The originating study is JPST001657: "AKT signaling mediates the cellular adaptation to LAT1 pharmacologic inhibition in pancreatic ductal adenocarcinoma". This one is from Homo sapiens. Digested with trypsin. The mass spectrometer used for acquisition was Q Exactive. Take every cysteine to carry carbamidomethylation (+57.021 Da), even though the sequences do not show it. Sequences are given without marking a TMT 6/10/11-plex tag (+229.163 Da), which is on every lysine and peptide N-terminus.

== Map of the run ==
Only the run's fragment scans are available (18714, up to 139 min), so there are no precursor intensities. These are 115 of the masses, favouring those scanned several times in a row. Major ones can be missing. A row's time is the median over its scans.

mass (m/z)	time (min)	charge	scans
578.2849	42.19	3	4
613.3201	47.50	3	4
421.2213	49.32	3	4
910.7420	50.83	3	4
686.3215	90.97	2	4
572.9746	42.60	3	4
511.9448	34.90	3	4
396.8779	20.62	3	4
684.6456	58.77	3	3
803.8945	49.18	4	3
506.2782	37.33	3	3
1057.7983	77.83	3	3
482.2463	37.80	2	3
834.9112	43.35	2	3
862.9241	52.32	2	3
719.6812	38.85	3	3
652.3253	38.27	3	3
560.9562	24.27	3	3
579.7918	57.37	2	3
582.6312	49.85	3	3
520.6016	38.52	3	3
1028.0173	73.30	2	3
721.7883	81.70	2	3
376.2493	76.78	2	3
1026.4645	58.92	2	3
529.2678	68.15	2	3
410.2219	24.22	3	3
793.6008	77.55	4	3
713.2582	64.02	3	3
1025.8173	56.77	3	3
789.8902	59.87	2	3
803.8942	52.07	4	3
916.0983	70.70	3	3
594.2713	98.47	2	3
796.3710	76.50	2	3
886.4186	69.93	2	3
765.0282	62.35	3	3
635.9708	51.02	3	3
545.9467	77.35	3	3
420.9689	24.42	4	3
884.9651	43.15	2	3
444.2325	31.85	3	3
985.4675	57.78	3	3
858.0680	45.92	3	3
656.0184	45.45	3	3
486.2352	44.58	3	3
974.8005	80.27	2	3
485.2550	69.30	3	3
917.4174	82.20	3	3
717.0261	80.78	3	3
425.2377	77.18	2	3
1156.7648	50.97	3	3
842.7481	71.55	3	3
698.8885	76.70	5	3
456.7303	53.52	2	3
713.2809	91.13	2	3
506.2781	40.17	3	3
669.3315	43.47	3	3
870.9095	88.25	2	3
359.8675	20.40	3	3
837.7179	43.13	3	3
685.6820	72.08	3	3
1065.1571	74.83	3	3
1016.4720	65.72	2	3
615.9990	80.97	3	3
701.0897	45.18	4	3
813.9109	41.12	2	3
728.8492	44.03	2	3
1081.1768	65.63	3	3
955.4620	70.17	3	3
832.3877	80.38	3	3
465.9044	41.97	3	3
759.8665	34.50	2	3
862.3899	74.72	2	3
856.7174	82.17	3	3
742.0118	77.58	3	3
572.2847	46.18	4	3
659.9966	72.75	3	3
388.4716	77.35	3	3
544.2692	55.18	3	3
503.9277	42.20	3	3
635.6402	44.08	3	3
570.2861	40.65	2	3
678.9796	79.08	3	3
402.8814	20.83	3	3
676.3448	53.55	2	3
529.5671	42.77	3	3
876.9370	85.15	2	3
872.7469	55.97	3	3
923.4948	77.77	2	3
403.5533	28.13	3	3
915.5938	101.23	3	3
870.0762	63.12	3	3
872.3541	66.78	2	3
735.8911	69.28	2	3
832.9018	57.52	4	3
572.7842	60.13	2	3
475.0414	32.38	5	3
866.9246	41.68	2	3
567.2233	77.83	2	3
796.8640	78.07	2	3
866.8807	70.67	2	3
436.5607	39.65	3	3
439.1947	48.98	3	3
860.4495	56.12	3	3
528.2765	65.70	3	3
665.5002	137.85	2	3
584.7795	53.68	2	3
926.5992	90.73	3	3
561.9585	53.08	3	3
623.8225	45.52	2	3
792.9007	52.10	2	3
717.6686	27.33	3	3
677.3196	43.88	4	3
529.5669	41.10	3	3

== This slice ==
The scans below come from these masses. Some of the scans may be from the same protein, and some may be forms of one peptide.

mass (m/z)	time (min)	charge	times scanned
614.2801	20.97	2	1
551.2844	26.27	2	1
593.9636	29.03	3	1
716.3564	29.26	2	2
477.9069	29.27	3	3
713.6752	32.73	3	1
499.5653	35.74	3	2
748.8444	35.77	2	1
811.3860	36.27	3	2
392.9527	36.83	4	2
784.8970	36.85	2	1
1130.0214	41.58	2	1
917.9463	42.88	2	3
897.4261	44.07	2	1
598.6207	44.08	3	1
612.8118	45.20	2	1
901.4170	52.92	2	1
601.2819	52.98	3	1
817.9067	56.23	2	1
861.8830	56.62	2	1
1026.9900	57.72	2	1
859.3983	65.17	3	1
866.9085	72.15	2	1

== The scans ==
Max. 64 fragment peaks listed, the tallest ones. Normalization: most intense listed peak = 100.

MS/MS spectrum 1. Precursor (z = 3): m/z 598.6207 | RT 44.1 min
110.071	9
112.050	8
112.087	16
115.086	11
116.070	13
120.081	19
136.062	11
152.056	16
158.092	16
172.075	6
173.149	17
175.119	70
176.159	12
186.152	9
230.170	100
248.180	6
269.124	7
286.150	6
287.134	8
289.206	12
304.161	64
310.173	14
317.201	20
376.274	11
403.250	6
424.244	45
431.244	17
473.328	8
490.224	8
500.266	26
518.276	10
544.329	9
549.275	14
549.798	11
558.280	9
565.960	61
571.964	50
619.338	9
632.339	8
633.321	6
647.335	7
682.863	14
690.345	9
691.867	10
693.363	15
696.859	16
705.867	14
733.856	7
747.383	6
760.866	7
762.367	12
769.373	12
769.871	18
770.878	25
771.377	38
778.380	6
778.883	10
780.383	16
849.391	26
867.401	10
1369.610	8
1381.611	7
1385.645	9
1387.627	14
ID: SNSFS[+79.9663]DKGEER (confidence 90%); or SNS[+79.9663]FSDKGEER (confidence 10%)
Positional isomers that this scan does not fully resolve.
Annotation for the leading candidate: 112.087 (R-NH3 immonium), 120.081 (F immonium), 158.092 (y1-NH3), 175.119 (y1), 230.170 (tag ion), 286.150 (y2-H2O), 287.134 (y2-NH3), 289.206 (a1), 304.161 (y2), 317.201 (b1), 403.250 (a2), 424.244 (y5++), 431.244 (b2), 490.224 (y4), 500.266 (b3-H2O), 518.276 (b3), 544.329 (int. KGE), 565.960 (precursor-H3PO4+++), 632.339 (b8-H3PO4++), 633.321 (y9-H3PO4++), 647.335 (b4-H2O), 690.345 (y10-H3PO4++), 696.859 (b9-H3PO4++), 849.391 (b6-H3PO4)

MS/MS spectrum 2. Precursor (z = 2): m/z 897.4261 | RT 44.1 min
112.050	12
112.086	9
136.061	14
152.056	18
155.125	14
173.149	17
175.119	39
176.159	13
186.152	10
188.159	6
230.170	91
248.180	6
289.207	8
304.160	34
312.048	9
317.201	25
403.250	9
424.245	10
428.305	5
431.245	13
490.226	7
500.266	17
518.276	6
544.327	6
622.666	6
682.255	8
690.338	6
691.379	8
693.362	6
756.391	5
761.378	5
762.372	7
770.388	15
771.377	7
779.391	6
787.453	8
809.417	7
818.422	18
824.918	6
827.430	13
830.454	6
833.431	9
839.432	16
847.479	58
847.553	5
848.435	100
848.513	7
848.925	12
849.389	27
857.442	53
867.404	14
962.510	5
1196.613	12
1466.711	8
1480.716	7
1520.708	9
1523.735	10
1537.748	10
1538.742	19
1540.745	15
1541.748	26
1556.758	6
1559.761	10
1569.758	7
Same neutral mass as scan 1, in a different charge state and at about the same time. A modification may sit on another residue here, which would move the fragments between the two sites. Shared peaks include that scan's b1, b2, y1, y2, y4 and y5++.
ID: SNS[+79.9663]FSDKGEER (confidence 65%); or SNSFS[+79.9663]DKGEER (confidence 30%)
Positional isomers that this scan does not fully resolve.
Annotation for the leading candidate: 112.086 (R-NH3 immonium), 175.119 (y1), 230.170 (tag ion), 289.207 (a1), 304.160 (y2), 317.201 (b1), 403.250 (a2), 424.245 (y5++), 431.245 (b2), 490.226 (y4), 500.266 (b3-H3PO4), 544.327 (int. KGE), 690.338 (y10-H3PO4++), 761.378 (b10-H3PO4++), 830.454 (y5-NH3), 847.479 (y5), 848.435 (precursor-H3PO4++), 849.389 (b6-H3PO4), 962.510 (y6), 1196.613 (y8)

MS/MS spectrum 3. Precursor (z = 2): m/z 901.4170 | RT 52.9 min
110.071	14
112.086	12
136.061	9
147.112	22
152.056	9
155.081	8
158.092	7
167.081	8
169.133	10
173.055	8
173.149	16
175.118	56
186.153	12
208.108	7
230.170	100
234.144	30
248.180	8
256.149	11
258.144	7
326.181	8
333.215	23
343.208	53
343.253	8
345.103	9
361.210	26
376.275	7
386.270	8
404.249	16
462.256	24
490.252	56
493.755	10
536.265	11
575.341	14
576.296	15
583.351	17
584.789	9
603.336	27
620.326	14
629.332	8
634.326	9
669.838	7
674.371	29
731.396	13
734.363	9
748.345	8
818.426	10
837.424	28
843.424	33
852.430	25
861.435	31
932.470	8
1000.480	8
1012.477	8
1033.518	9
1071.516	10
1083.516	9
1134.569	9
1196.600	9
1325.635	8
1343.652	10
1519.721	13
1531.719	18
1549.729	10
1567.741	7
ID: MELAGSNTTASS[+79.9663]PAR (confidence 90%); or MELAGSNTTAS[+79.9663]SPAR (confidence 5%)
Positional isomers that this scan does not fully resolve.
Annotation for the leading candidate: 112.086 (R-NH3 immonium), 158.092 (y1-NH3), 175.118 (y1), 230.170 (tag ion), 326.181 (y3-NH3), 333.215 (a1), 343.208 (y3), 361.210 (b1), 462.256 (a2), 490.252 (b2), 575.341 (a3), 603.336 (b3), 674.371 (b4), 731.396 (b5), 818.426 (b6), 852.430 (precursor-H3PO4++), 932.470 (b7), 1033.518 (b8), 1134.569 (b9), 1343.652 (y14-H3PO4)

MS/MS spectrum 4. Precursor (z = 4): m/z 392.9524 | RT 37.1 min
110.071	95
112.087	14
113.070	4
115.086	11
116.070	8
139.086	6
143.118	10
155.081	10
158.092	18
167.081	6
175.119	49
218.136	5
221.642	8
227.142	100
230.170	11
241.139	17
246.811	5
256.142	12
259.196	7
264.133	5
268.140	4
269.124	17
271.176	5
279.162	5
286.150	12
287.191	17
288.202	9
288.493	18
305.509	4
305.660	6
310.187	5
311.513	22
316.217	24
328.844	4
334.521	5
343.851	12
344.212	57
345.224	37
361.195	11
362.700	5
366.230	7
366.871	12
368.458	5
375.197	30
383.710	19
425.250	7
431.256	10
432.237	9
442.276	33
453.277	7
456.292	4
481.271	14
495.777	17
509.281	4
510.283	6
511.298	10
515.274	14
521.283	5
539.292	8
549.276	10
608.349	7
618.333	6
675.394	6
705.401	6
ID: GGHERPPS[+79.9663]PGLR (confidence 99%)
Annotation: 110.071 (H immonium), 112.087 (R-NH3 immonium), 155.081 (int. PG), 158.092 (y1-NH3), 175.119 (y1), 221.642 (y4++), 230.170 (tag ion), 241.139 (b3++), 256.142 (b5+++), 259.196 (a1), 268.140 (int. ER-H2O), 271.176 (y2-NH3), 286.150 (int. ER), 287.191 (b1), 288.202 (y2), 288.493 (b6+++), 305.660 (b4++), 316.217 (a2), 344.212 (b2), 345.224 (y3), 368.458 (precursor-H3PO4++++), 375.197 (b5-NH3++), 383.710 (b5++), 425.250 (y4-NH3), 431.256 (y8-H3PO4++), 432.237 (b6++), 442.276 (y4), 453.277 (a3), 481.271 (b3), 495.777 (y9-H3PO4++), 511.298 (y5-H3PO4), 515.274 (b8-H3PO4++), 608.349 (y6-H3PO4), 705.401 (y7-H3PO4)

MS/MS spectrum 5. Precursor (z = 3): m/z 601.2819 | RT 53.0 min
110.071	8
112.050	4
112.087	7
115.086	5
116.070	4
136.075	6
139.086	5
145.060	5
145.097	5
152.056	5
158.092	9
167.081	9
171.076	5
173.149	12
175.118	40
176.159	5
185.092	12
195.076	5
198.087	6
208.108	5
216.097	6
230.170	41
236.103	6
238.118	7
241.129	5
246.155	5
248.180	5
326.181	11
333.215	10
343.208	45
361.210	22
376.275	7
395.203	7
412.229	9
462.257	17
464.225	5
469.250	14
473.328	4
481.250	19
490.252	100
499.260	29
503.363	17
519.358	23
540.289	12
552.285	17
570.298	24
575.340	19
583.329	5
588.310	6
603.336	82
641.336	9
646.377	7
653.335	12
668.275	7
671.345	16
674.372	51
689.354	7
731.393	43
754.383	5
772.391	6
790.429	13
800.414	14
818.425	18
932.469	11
Same neutral mass as scan 3, in a different charge state and at about the same time. The peaks in common include that scan's b2, b3, b4, b5, b6, b7, y1 and y3.
ID: MELAGSNTTASS[+79.9663]PAR (confidence 95%)
Annotation: 112.087 (R-NH3 immonium), 145.060 (int. GS), 158.092 (y1-NH3), 175.118 (y1), 198.087 (int. NT-H2O), 216.097 (int. NT), 230.170 (tag ion), 246.155 (y2), 326.181 (y3-NH3), 333.215 (a1), 343.208 (y3), 361.210 (b1), 412.229 (y4-H3PO4), 462.257 (a2), 490.252 (b2), 499.260 (y5-H3PO4), 570.298 (y6-H3PO4), 575.340 (a3), 603.336 (b3), 646.377 (a4), 668.275 (y6), 671.345 (y7-H3PO4), 674.372 (b4), 731.393 (b5), 772.391 (y8-H3PO4), 790.429 (a6), 800.414 (b6-H2O), 818.425 (b6), 932.469 (b7)

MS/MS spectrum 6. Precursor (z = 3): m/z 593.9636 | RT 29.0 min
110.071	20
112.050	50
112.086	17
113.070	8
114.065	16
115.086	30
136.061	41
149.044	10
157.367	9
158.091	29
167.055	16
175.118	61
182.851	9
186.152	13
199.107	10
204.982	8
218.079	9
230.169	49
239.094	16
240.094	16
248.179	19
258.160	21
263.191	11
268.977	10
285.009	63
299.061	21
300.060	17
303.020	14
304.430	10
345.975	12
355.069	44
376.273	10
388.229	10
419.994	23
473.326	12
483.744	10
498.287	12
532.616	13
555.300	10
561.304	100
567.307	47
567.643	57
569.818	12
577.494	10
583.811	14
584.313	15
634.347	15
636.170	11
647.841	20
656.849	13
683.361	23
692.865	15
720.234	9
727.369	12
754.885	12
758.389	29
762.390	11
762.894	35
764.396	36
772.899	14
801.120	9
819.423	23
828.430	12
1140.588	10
ID: unknown

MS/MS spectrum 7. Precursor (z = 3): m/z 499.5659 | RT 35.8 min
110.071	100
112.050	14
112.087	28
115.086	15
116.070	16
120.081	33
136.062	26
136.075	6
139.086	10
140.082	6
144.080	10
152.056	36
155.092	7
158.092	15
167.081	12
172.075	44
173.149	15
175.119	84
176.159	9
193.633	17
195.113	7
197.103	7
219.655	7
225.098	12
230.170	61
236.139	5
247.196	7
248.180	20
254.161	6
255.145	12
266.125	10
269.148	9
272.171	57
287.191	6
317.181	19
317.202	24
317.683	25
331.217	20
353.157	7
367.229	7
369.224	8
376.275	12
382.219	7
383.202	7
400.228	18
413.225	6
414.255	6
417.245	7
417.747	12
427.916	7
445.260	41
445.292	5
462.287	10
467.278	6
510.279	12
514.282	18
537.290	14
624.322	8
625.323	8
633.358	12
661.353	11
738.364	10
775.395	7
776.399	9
ID: TNS[+79.9663]FNSHQPR (confidence 99%)
Annotation: 110.071 (H immonium), 112.087 (R-NH3 immonium), 120.081 (F immonium), 158.092 (y1-NH3), 175.119 (y1), 197.103 (int. SH-CO), 225.098 (int. SH), 230.170 (tag ion), 254.161 (y2-H2O), 255.145 (y2-NH3), 266.125 (int. HQ), 269.148 (y4++), 272.171 (y2), 331.217 (b1), 353.157 (int. SHQ), 382.219 (y3-H2O), 383.202 (y3-NH3), 400.228 (y3), 445.260 (b2), 514.282 (b3-H3PO4), 537.290 (y4), 624.322 (y5), 661.353 (b4-H3PO4), 738.364 (y6), 775.395 (b5-H3PO4)

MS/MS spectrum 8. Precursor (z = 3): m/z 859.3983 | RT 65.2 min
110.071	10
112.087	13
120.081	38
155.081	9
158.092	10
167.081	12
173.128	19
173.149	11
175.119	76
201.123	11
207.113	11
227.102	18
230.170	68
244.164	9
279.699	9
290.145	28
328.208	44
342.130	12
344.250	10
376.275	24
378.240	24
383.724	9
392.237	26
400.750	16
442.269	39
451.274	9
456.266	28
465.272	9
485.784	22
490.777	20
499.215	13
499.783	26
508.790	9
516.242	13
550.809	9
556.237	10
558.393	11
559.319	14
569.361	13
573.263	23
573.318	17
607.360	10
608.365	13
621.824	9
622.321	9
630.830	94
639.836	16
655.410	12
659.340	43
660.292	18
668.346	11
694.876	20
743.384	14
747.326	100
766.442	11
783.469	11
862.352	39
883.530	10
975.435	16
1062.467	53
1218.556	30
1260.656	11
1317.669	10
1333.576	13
ID: RTVS[+79.9663]QQSFDGVSLDSSGPEDR (confidence 98%)
Annotation: 112.087 (R-NH3 immonium), 120.081 (F immonium), 155.081 (int. GP), 158.092 (y1-NH3), 173.128 (int. TV-CO), 175.119 (y1), 201.123 (int. TV), 227.102 (int. PE), 230.170 (tag ion), 244.164 (b2++), 290.145 (y2), 328.208 (b4-H3PO4++), 342.130 (int. PED), 392.237 (b5-H3PO4++), 456.266 (b6-H3PO4++), 499.215 (y4-NH3), 499.783 (b7-H3PO4++), 516.242 (y4), 556.237 (y5-NH3), 558.393 (a3), 569.361 (b3-NH3), 573.263 (y5), 573.318 (b8-H3PO4++), 630.830 (b9-H3PO4++), 655.410 (b4-H3PO4), 659.340 (b10-H3PO4++), 660.292 (y6), 747.326 (y7), 783.469 (b5-H3PO4), 862.352 (y8), 975.435 (y9), 1062.467 (y10), 1218.556 (y12), 1260.656 (b9-H3PO4), 1317.669 (b10-H3PO4), 1333.576 (y13)

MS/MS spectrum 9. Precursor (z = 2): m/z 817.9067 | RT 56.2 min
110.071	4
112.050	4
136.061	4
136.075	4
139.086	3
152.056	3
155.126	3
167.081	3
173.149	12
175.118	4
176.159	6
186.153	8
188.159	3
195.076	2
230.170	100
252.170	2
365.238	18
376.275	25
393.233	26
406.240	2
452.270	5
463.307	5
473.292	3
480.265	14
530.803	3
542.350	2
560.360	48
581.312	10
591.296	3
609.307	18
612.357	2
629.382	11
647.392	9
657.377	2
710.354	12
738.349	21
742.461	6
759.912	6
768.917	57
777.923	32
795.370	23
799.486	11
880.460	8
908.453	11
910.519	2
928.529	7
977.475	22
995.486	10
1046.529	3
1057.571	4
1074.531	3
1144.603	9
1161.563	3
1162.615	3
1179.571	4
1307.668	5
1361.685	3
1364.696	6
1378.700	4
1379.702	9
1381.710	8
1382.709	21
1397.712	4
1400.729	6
ID: YSEEGLS[+79.9663]PSK (confidence 99%)
Annotation: 136.075 (Y immonium), 230.170 (tag ion), 365.238 (a1), 376.275 (y1), 393.233 (b1), 452.270 (a2), 463.307 (y2), 480.265 (b2), 542.350 (y3-H2O), 560.360 (y3), 581.312 (a3), 591.296 (b3-H2O), 609.307 (b3), 629.382 (y4-H3PO4), 710.354 (a4), 738.349 (b4), 742.461 (y5-H3PO4), 768.917 (precursor-H3PO4++), 795.370 (b5), 799.486 (y6-H3PO4), 880.460 (a6), 908.453 (b6), 928.529 (y7-H3PO4), 977.475 (b7-H3PO4), 1057.571 (y8-H3PO4), 1074.531 (b8-H3PO4), 1144.603 (y9-H3PO4), 1161.563 (b9-H3PO4)

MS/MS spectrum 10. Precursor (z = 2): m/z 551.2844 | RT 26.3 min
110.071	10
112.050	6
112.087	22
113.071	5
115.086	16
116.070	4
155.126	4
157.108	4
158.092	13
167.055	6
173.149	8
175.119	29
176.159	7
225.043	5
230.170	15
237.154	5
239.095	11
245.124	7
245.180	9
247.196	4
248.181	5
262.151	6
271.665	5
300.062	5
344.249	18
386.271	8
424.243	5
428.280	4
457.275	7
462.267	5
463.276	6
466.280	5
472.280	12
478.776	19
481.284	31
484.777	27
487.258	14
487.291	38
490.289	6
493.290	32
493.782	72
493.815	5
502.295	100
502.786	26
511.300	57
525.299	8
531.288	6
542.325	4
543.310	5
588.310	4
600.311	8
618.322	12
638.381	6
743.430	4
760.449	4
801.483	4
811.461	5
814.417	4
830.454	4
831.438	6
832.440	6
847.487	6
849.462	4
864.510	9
ID: RSS[+79.9663]LSSR (confidence 85%); or RS[+79.9663]SLSSR (confidence 5%)
Positional isomers that this scan does not fully resolve.
Annotation for the leading candidate: 112.087 (R-NH3 immonium), 157.108 (y1-H2O), 158.092 (y1-NH3), 175.119 (y1), 230.170 (tag ion), 245.124 (y2-NH3), 262.151 (y2), 386.271 (b1), 462.267 (y4), 502.295 (precursor-H3PO4++), 531.288 (y5-H3PO4), 542.325 (b3-H3PO4), 618.322 (y6-H3PO4)

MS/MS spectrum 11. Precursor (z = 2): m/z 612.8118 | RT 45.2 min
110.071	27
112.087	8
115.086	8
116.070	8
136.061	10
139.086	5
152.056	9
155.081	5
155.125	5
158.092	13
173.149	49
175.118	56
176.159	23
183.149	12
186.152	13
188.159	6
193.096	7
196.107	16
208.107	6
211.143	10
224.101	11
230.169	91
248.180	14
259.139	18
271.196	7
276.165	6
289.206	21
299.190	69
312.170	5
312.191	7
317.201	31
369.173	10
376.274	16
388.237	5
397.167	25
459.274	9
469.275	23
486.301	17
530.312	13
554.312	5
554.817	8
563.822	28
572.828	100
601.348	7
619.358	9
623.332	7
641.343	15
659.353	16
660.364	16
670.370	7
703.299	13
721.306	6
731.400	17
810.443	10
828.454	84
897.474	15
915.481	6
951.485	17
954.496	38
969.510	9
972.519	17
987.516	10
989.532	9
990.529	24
ID: S[+79.9663]PASSPLTR (confidence 99%)
Annotation: 112.087 (R-NH3 immonium), 158.092 (y1-NH3), 175.118 (y1), 230.169 (tag ion), 259.139 (y2-NH3), 276.165 (y2), 312.191 (int. PLT), 369.173 (a1), 397.167 (b1), 469.275 (y4-NH3), 486.301 (y4), 554.312 (b4-H3PO4), 563.822 (precursor-H3PO4++), 641.343 (b5-H3PO4), 660.364 (y6), 721.306 (b5-H2O), 731.400 (y7), 810.443 (y8-H2O), 828.454 (y8)

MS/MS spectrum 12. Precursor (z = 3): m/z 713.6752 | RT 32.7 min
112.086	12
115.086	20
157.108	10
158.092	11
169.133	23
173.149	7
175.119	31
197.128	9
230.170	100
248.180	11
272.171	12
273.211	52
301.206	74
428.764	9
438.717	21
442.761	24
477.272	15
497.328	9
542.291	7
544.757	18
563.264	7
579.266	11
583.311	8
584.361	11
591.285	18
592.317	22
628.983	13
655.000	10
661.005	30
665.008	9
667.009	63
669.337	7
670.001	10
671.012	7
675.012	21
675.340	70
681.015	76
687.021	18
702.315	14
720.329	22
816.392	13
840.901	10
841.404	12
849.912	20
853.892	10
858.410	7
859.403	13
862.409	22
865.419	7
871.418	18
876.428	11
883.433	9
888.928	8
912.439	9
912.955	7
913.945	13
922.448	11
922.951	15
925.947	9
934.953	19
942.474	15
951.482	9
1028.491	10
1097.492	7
ID: APVSGSRS[+79.9663]PDREASGSGGR (confidence 98%)
Annotation: 112.086 (R-NH3 immonium), 157.108 (y1-H2O), 158.092 (y1-NH3), 175.119 (y1), 230.170 (tag ion), 273.211 (a1), 301.206 (b1), 438.717 (y9++), 442.761 (b7++), 477.272 (b8-H3PO4++), 497.328 (b3), 544.757 (y11++), 579.266 (y12-H3PO4++), 583.311 (b10-H3PO4++), 584.361 (b4), 591.285 (y7), 681.015 (precursor-H3PO4+++), 702.315 (y8-H2O), 720.329 (y8), 858.410 (y9-H2O), 859.403 (y9-NH3), 876.428 (y9)

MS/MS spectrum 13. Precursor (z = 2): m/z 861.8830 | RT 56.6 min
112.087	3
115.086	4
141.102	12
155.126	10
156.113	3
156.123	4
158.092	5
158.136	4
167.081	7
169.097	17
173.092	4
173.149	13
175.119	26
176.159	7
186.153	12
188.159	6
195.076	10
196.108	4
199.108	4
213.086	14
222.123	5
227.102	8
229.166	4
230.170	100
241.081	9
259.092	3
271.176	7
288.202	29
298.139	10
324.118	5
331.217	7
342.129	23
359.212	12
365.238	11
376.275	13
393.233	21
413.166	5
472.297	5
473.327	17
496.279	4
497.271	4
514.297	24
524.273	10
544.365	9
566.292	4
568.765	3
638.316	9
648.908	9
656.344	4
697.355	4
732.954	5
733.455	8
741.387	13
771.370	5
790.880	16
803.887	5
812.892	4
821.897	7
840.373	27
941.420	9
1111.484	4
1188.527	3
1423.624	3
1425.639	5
ID: YMNSDTTS[+79.9663]PELR (confidence 90%); or YMNSDTT[+79.9663]SPELR (confidence 5%)
Positional isomers that this scan does not fully resolve.
Annotation for the leading candidate: 112.087 (R-NH3 immonium), 158.092 (y1-NH3), 175.119 (y1), 230.170 (tag ion), 271.176 (y2-NH3), 288.202 (y2), 365.238 (a1), 393.233 (b1), 496.279 (a2), 497.271 (y4-NH3), 514.297 (y4), 524.273 (b2), 638.316 (b3), 812.892 (precursor-H3PO4++), 840.373 (b5), 941.420 (b6), 1111.484 (b8-H3PO4)

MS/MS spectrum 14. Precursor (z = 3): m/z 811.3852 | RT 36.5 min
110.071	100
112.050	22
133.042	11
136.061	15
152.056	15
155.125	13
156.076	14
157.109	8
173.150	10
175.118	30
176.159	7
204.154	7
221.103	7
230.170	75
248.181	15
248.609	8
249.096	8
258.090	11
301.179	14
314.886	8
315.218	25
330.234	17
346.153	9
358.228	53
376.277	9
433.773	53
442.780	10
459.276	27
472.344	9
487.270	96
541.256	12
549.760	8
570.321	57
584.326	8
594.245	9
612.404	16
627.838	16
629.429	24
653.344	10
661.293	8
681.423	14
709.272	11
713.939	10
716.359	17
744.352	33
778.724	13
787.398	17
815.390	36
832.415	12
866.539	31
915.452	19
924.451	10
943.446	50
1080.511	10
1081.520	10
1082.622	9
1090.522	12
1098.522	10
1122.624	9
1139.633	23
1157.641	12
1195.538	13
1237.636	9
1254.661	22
ID: QEPCAQHN[+0.9840]GS[+79.9663]EPASPKR (confidence 90%)
Annotation: 110.071 (H immonium), 133.042 (C(cam) immonium), 157.109 (y1-H2O), 175.118 (y1), 230.170 (tag ion), 258.090 (int. PC), 315.218 (y3++), 330.234 (a1), 358.228 (b1), 433.773 (y6-H2O++), 442.780 (y6++), 459.276 (a2), 487.270 (b2), 570.321 (y9-H3PO4++), 584.326 (b3), 594.245 (int. PCAQH), 612.404 (y3-NH3), 627.838 (y10-H3PO4++), 629.429 (y3), 661.293 (b10-H3PO4++), 709.272 (int. PCAQHN[+0.9840]), 716.359 (a4), 744.352 (b4), 778.724 (precursor-H3PO4+++), 787.398 (a5), 815.390 (b5), 866.539 (y6-H2O), 915.452 (a6), 924.451 (y15-H3PO4++), 943.446 (b6), 1080.511 (b7), 1081.520 (b7 isotope), 1082.622 (y8-H3PO4), 1139.633 (y9-H3PO4), 1195.538 (b8), 1254.661 (y10-H3PO4)

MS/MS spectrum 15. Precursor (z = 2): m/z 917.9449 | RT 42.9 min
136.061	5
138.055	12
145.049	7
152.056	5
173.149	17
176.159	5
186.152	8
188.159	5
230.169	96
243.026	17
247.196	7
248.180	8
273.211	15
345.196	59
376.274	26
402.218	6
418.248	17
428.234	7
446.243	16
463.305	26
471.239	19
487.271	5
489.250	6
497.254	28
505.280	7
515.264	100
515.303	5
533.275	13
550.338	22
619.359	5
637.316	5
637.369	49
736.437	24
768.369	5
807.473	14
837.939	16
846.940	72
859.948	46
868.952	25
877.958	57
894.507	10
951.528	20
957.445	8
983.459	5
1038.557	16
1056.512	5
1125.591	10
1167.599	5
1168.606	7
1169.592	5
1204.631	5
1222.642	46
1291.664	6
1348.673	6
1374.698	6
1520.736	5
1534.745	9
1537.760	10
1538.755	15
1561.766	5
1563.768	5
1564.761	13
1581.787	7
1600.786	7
ID: DTS[+79.9663]PSSGSAVSSSK (confidence 95%); or DTSPS[+79.9663]SGSAVSSSK (confidence 5%)
Positional isomers that this scan does not fully resolve.
Annotation for the leading candidate: 230.169 (tag ion), 345.196 (b1), 376.274 (y1), 418.248 (a2), 428.234 (b2-H2O), 446.243 (b2), 463.305 (y2), 515.264 (b3-H3PO4), 550.338 (y3), 619.359 (y4-H2O), 637.369 (y4), 736.437 (y5), 807.473 (y6), 868.952 (precursor-H3PO4++), 894.507 (y7), 951.528 (y8), 1038.557 (y9), 1125.591 (y10), 1204.631 (y11-H2O), 1222.642 (y11), 1291.664 (y12-H3PO4)

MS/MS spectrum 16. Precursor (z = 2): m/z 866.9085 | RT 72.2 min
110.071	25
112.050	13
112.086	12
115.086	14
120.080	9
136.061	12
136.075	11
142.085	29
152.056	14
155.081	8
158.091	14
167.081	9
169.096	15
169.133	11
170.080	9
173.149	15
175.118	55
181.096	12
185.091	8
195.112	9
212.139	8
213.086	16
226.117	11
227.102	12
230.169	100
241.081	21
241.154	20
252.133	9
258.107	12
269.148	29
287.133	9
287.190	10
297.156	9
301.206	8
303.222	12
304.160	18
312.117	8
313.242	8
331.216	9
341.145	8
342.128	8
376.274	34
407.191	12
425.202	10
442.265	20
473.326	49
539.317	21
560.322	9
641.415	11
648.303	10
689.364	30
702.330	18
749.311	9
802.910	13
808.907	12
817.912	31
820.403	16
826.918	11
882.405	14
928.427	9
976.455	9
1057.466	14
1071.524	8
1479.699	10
ID: TGTAEMSS[+79.9663]ILEER (confidence 65%); or TGTAEMS[+79.9663]SILEER (confidence 35%)
Positional isomers that this scan does not fully resolve.
Annotation for the leading candidate: 112.086 (R-NH3 immonium), 158.091 (y1-NH3), 175.118 (y1), 230.169 (tag ion), 287.133 (y2-NH3), 303.222 (a1), 304.160 (y2), 331.216 (b1), 560.322 (b4), 689.364 (b5), 817.912 (precursor-H3PO4++), 820.403 (b6), 976.455 (b8-H3PO4)

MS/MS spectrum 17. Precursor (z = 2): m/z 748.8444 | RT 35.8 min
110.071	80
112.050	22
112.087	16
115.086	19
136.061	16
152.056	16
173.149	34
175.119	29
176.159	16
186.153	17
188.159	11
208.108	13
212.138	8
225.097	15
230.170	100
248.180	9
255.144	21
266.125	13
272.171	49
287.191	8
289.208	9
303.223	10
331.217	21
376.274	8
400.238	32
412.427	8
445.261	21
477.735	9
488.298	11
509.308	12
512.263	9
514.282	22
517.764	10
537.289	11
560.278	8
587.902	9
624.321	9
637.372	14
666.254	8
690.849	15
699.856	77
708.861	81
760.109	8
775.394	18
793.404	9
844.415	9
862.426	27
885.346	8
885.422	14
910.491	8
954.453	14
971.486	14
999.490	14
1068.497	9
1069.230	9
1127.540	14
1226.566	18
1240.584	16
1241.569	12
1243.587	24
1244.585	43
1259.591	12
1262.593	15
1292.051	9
Same neutral mass as scan 7, in a different charge state and at about the same time. Recurring here: that scan's b1, b2, y1, y2, y4 and y5.
ID: TNS[+79.9663]FNSHQPR (confidence 98%)
Annotation: 110.071 (H immonium), 112.087 (R-NH3 immonium), 175.119 (y1), 230.170 (tag ion), 255.144 (y2-NH3), 272.171 (y2), 303.223 (a1), 331.217 (b1), 445.261 (b2), 477.735 (y8-H3PO4++), 514.282 (b3-H3PO4), 537.289 (y4), 624.321 (y5), 699.856 (precursor-H3PO4++), 775.394 (b5-H3PO4), 862.426 (b6-H3PO4), 954.453 (y8-H3PO4), 999.490 (b7-H3PO4), 1068.497 (y9-H3PO4), 1127.540 (b8-H3PO4)

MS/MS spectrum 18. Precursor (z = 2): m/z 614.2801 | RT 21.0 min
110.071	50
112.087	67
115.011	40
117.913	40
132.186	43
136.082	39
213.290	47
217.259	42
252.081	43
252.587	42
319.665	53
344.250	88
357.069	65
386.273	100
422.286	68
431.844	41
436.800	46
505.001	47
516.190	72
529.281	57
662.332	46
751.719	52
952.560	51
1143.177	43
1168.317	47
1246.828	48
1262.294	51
ID: no reliable match

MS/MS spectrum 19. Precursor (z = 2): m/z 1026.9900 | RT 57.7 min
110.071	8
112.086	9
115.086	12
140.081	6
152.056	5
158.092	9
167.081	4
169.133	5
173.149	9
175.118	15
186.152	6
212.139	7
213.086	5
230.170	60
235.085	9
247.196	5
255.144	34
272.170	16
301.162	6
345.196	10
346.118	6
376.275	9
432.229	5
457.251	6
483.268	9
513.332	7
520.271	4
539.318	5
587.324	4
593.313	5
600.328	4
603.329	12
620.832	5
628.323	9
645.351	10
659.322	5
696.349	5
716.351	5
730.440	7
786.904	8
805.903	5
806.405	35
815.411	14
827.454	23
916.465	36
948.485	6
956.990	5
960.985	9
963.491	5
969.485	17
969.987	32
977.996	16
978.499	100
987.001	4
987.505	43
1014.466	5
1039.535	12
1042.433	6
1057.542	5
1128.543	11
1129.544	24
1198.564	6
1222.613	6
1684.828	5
ID: DSGRLS[+79.9663]PDLSVCGQPR (confidence 99%)
Annotation: 112.086 (R-NH3 immonium), 158.092 (y1-NH3), 175.118 (y1), 230.170 (tag ion), 255.144 (y2-NH3), 272.170 (y2), 301.162 (int. SGR), 345.196 (b1), 346.118 (int. CGQ), 432.229 (b2), 457.251 (y4), 520.271 (b8-H3PO4++), 628.323 (b4-NH3), 645.351 (b4), 716.351 (y6), 805.903 (y15-H3PO4++), 827.454 (b6-H3PO4), 916.465 (y8), 977.996 (precursor-H3PO4++), 1014.466 (y9-NH3), 1039.535 (b8-H3PO4), 1128.543 (y10)

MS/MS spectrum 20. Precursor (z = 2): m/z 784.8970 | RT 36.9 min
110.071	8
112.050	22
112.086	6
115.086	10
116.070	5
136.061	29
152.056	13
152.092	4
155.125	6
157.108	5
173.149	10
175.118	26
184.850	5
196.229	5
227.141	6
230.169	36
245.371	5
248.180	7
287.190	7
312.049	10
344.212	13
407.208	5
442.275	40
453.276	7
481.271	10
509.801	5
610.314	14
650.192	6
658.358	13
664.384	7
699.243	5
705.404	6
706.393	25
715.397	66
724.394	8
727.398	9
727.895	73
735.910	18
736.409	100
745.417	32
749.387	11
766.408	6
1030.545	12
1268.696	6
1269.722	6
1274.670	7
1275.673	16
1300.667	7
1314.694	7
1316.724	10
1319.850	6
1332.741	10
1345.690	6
The same neutral mass as scan 4, at another charge and at about the same time. The peaks in common include scan 4's b1, b2, b3, y1 and y4.
ID: GGHERPPS[+79.9663]PGLR (confidence 99%)
Annotation: 110.071 (H immonium), 112.086 (R-NH3 immonium), 157.108 (y1-H2O), 175.118 (y1), 230.169 (tag ion), 287.190 (b1), 344.212 (b2), 442.275 (y4), 453.276 (a3), 481.271 (b3), 610.314 (b4), 705.404 (y7-H3PO4), 735.910 (precursor-H3PO4++), 749.387 (b5-NH3), 766.408 (b5)

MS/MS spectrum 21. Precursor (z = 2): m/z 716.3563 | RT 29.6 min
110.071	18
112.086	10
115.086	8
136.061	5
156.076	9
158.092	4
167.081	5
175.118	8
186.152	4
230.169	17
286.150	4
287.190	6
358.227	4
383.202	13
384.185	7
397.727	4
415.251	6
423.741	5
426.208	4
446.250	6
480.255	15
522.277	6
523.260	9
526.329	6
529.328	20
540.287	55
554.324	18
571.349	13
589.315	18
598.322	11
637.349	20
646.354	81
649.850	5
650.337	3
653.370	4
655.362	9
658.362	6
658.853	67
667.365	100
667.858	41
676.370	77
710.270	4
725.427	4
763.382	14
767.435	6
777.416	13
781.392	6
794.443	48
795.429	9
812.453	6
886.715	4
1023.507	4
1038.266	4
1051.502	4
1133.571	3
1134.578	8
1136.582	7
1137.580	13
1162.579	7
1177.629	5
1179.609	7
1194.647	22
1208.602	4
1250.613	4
ID: GAGRPGS[+79.9663]PPGGGR (confidence 99%)
Annotation: 112.086 (R-NH3 immonium), 158.092 (y1-NH3), 175.118 (y1), 230.169 (tag ion), 287.190 (b1), 358.227 (b2), 397.727 (b7-H3PO4++), 415.251 (b3), 426.208 (y5-NH3), 446.250 (b8-H3PO4++), 523.260 (y6-NH3), 540.287 (y6), 554.324 (b4-NH3), 571.349 (b4), 667.365 (precursor-H3PO4++), 725.427 (b6), 763.382 (y9-H3PO4), 794.443 (b7-H3PO4)

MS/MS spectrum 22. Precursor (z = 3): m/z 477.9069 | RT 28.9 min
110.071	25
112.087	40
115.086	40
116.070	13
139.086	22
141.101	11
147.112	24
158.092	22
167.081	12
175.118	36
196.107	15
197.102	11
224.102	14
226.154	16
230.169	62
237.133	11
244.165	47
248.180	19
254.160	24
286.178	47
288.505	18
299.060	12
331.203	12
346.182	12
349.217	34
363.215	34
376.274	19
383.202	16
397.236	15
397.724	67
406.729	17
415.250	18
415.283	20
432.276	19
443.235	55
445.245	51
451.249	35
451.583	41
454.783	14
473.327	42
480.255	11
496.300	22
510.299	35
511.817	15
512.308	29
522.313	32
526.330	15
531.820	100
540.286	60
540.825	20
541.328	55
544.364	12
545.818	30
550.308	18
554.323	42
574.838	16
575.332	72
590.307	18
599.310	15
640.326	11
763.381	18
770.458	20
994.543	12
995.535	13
Same neutral mass as scan 21, at another charge. The peaks in common include scan 21's b3, y1 and y6.
ID: GAGRPGS[+79.9663]PPGGGR (confidence 99%)
Annotation: 112.087 (R-NH3 immonium), 158.092 (y1-NH3), 175.118 (y1), 230.169 (tag ion), 286.178 (b4++), 346.182 (y4), 363.215 (b6++), 397.236 (b3-H2O), 397.724 (b7-H3PO4++), 415.250 (b3), 443.235 (y5), 445.245 (precursor-H3PO4+++), 540.286 (y6), 554.323 (b4-NH3), 763.381 (y9-H3PO4)

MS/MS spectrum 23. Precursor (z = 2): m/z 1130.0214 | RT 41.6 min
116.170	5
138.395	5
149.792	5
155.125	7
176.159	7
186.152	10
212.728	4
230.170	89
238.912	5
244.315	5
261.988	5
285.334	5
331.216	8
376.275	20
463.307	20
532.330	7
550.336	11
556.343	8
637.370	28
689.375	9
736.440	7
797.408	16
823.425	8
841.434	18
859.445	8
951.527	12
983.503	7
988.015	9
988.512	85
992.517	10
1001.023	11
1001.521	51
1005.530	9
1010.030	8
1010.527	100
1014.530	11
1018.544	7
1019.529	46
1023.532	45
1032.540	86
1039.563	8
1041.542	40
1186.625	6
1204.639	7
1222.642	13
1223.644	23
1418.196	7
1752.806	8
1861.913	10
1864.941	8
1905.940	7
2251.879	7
ID: TSRDT[+79.9663]S[+79.9663]PSSGSAVSSSK (confidence 35%); or TSRDTS[+79.9663]PSS[+79.9663]GSAVSSSK (confidence 30%); or TSRDTS[+79.9663]PS[+79.9663]SGSAVSSSK (confidence 10%); or TSRDT[+79.9663]SPSS[+79.9663]GSAVSSSK (confidence 10%)
Positional isomers that this scan does not fully resolve.
Annotation for the leading candidate: 230.170 (tag ion), 331.216 (b1), 376.275 (y1), 463.307 (y2), 532.330 (y3-H2O), 550.336 (y3), 556.343 (b3-H2O), 637.370 (y4), 689.375 (b4), 736.440 (y5), 951.527 (y8), 1204.639 (y11-H2O), 1222.642 (y11)

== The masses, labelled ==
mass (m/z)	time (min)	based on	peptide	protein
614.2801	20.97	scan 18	unassigned	-
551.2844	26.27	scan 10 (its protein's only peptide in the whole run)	RSS[+79.9663]LSSR (site uncertain)	NUP133 (or a close relative) (rests on one peptide)
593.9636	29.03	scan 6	unassigned	-
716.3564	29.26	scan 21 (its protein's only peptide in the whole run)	GAGRPGS[+79.9663]PPGGGR	CYP27C1 (rests on one peptide)
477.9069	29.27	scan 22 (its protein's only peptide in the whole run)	GAGRPGS[+79.9663]PPGGGR	CYP27C1 (rests on one peptide)
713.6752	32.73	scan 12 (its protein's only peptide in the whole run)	APVSGSRS[+79.9663]PDREASGSGGR	NKAP (rests on one peptide)
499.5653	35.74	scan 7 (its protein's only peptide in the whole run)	TNS[+79.9663]FNSHQPR	LATS2 (rests on one peptide)
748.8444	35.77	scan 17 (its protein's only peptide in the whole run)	TNS[+79.9663]FNSHQPR	LATS2 (rests on one peptide)
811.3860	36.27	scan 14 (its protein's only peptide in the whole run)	QEPCAQHN[+0.9840]GS[+79.9663]EPASPKR	SIRT6 (rests on one peptide)
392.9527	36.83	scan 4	GGHERPPS[+79.9663]PGLR	PHLDB1
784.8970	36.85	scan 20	GGHERPPS[+79.9663]PGLR	PHLDB1
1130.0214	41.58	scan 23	TSRDT[+79.9663]S[+79.9663]PSSGSAVSSSK (site uncertain)	PPHLN1
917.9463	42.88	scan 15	DTS[+79.9663]PSSGSAVSSSK (site uncertain)	PPHLN1
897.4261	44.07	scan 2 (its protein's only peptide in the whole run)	SNS[+79.9663]FSDKGEER (site uncertain)	DYNC2I1 (rests on one peptide)
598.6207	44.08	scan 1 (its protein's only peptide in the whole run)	SNSFS[+79.9663]DKGEER (site uncertain)	DYNC2I1 (rests on one peptide)
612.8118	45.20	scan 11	S[+79.9663]PASSPLTR	PSRC1
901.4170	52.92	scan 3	MELAGSNTTASS[+79.9663]PAR (site uncertain)	BAZ2A
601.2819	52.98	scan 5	MELAGSNTTASS[+79.9663]PAR	BAZ2A
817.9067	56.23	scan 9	YSEEGLS[+79.9663]PSK	BAZ2A
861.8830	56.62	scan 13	YMNSDTTS[+79.9663]PELR (site uncertain)	SIN3A
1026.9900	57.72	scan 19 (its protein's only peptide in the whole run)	DSGRLS[+79.9663]PDLSVCGQPR	HASPIN (rests on one peptide)
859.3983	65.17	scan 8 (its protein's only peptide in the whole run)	RTVS[+79.9663]QQSFDGVSLDSSGPEDR	BLTP3A (rests on one peptide)
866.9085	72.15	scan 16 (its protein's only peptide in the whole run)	TGTAEMSS[+79.9663]ILEER (site uncertain)	ATP5F1A (rests on one peptide)

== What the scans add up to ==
- Scans 3, 5 and 9: 2 peptides of Bromodomain adjacent to zinc finger domain protein 2A (BAZ2A, Q9UIF9). These scans cover residues 1173-1187 and 1777-1786 of its 1905 residues.
- Scans 15 and 23: 2 peptides of Periphilin-1 (PPHLN1, Q8NEY8). These scans cover residues 200-216 of its 458 residues.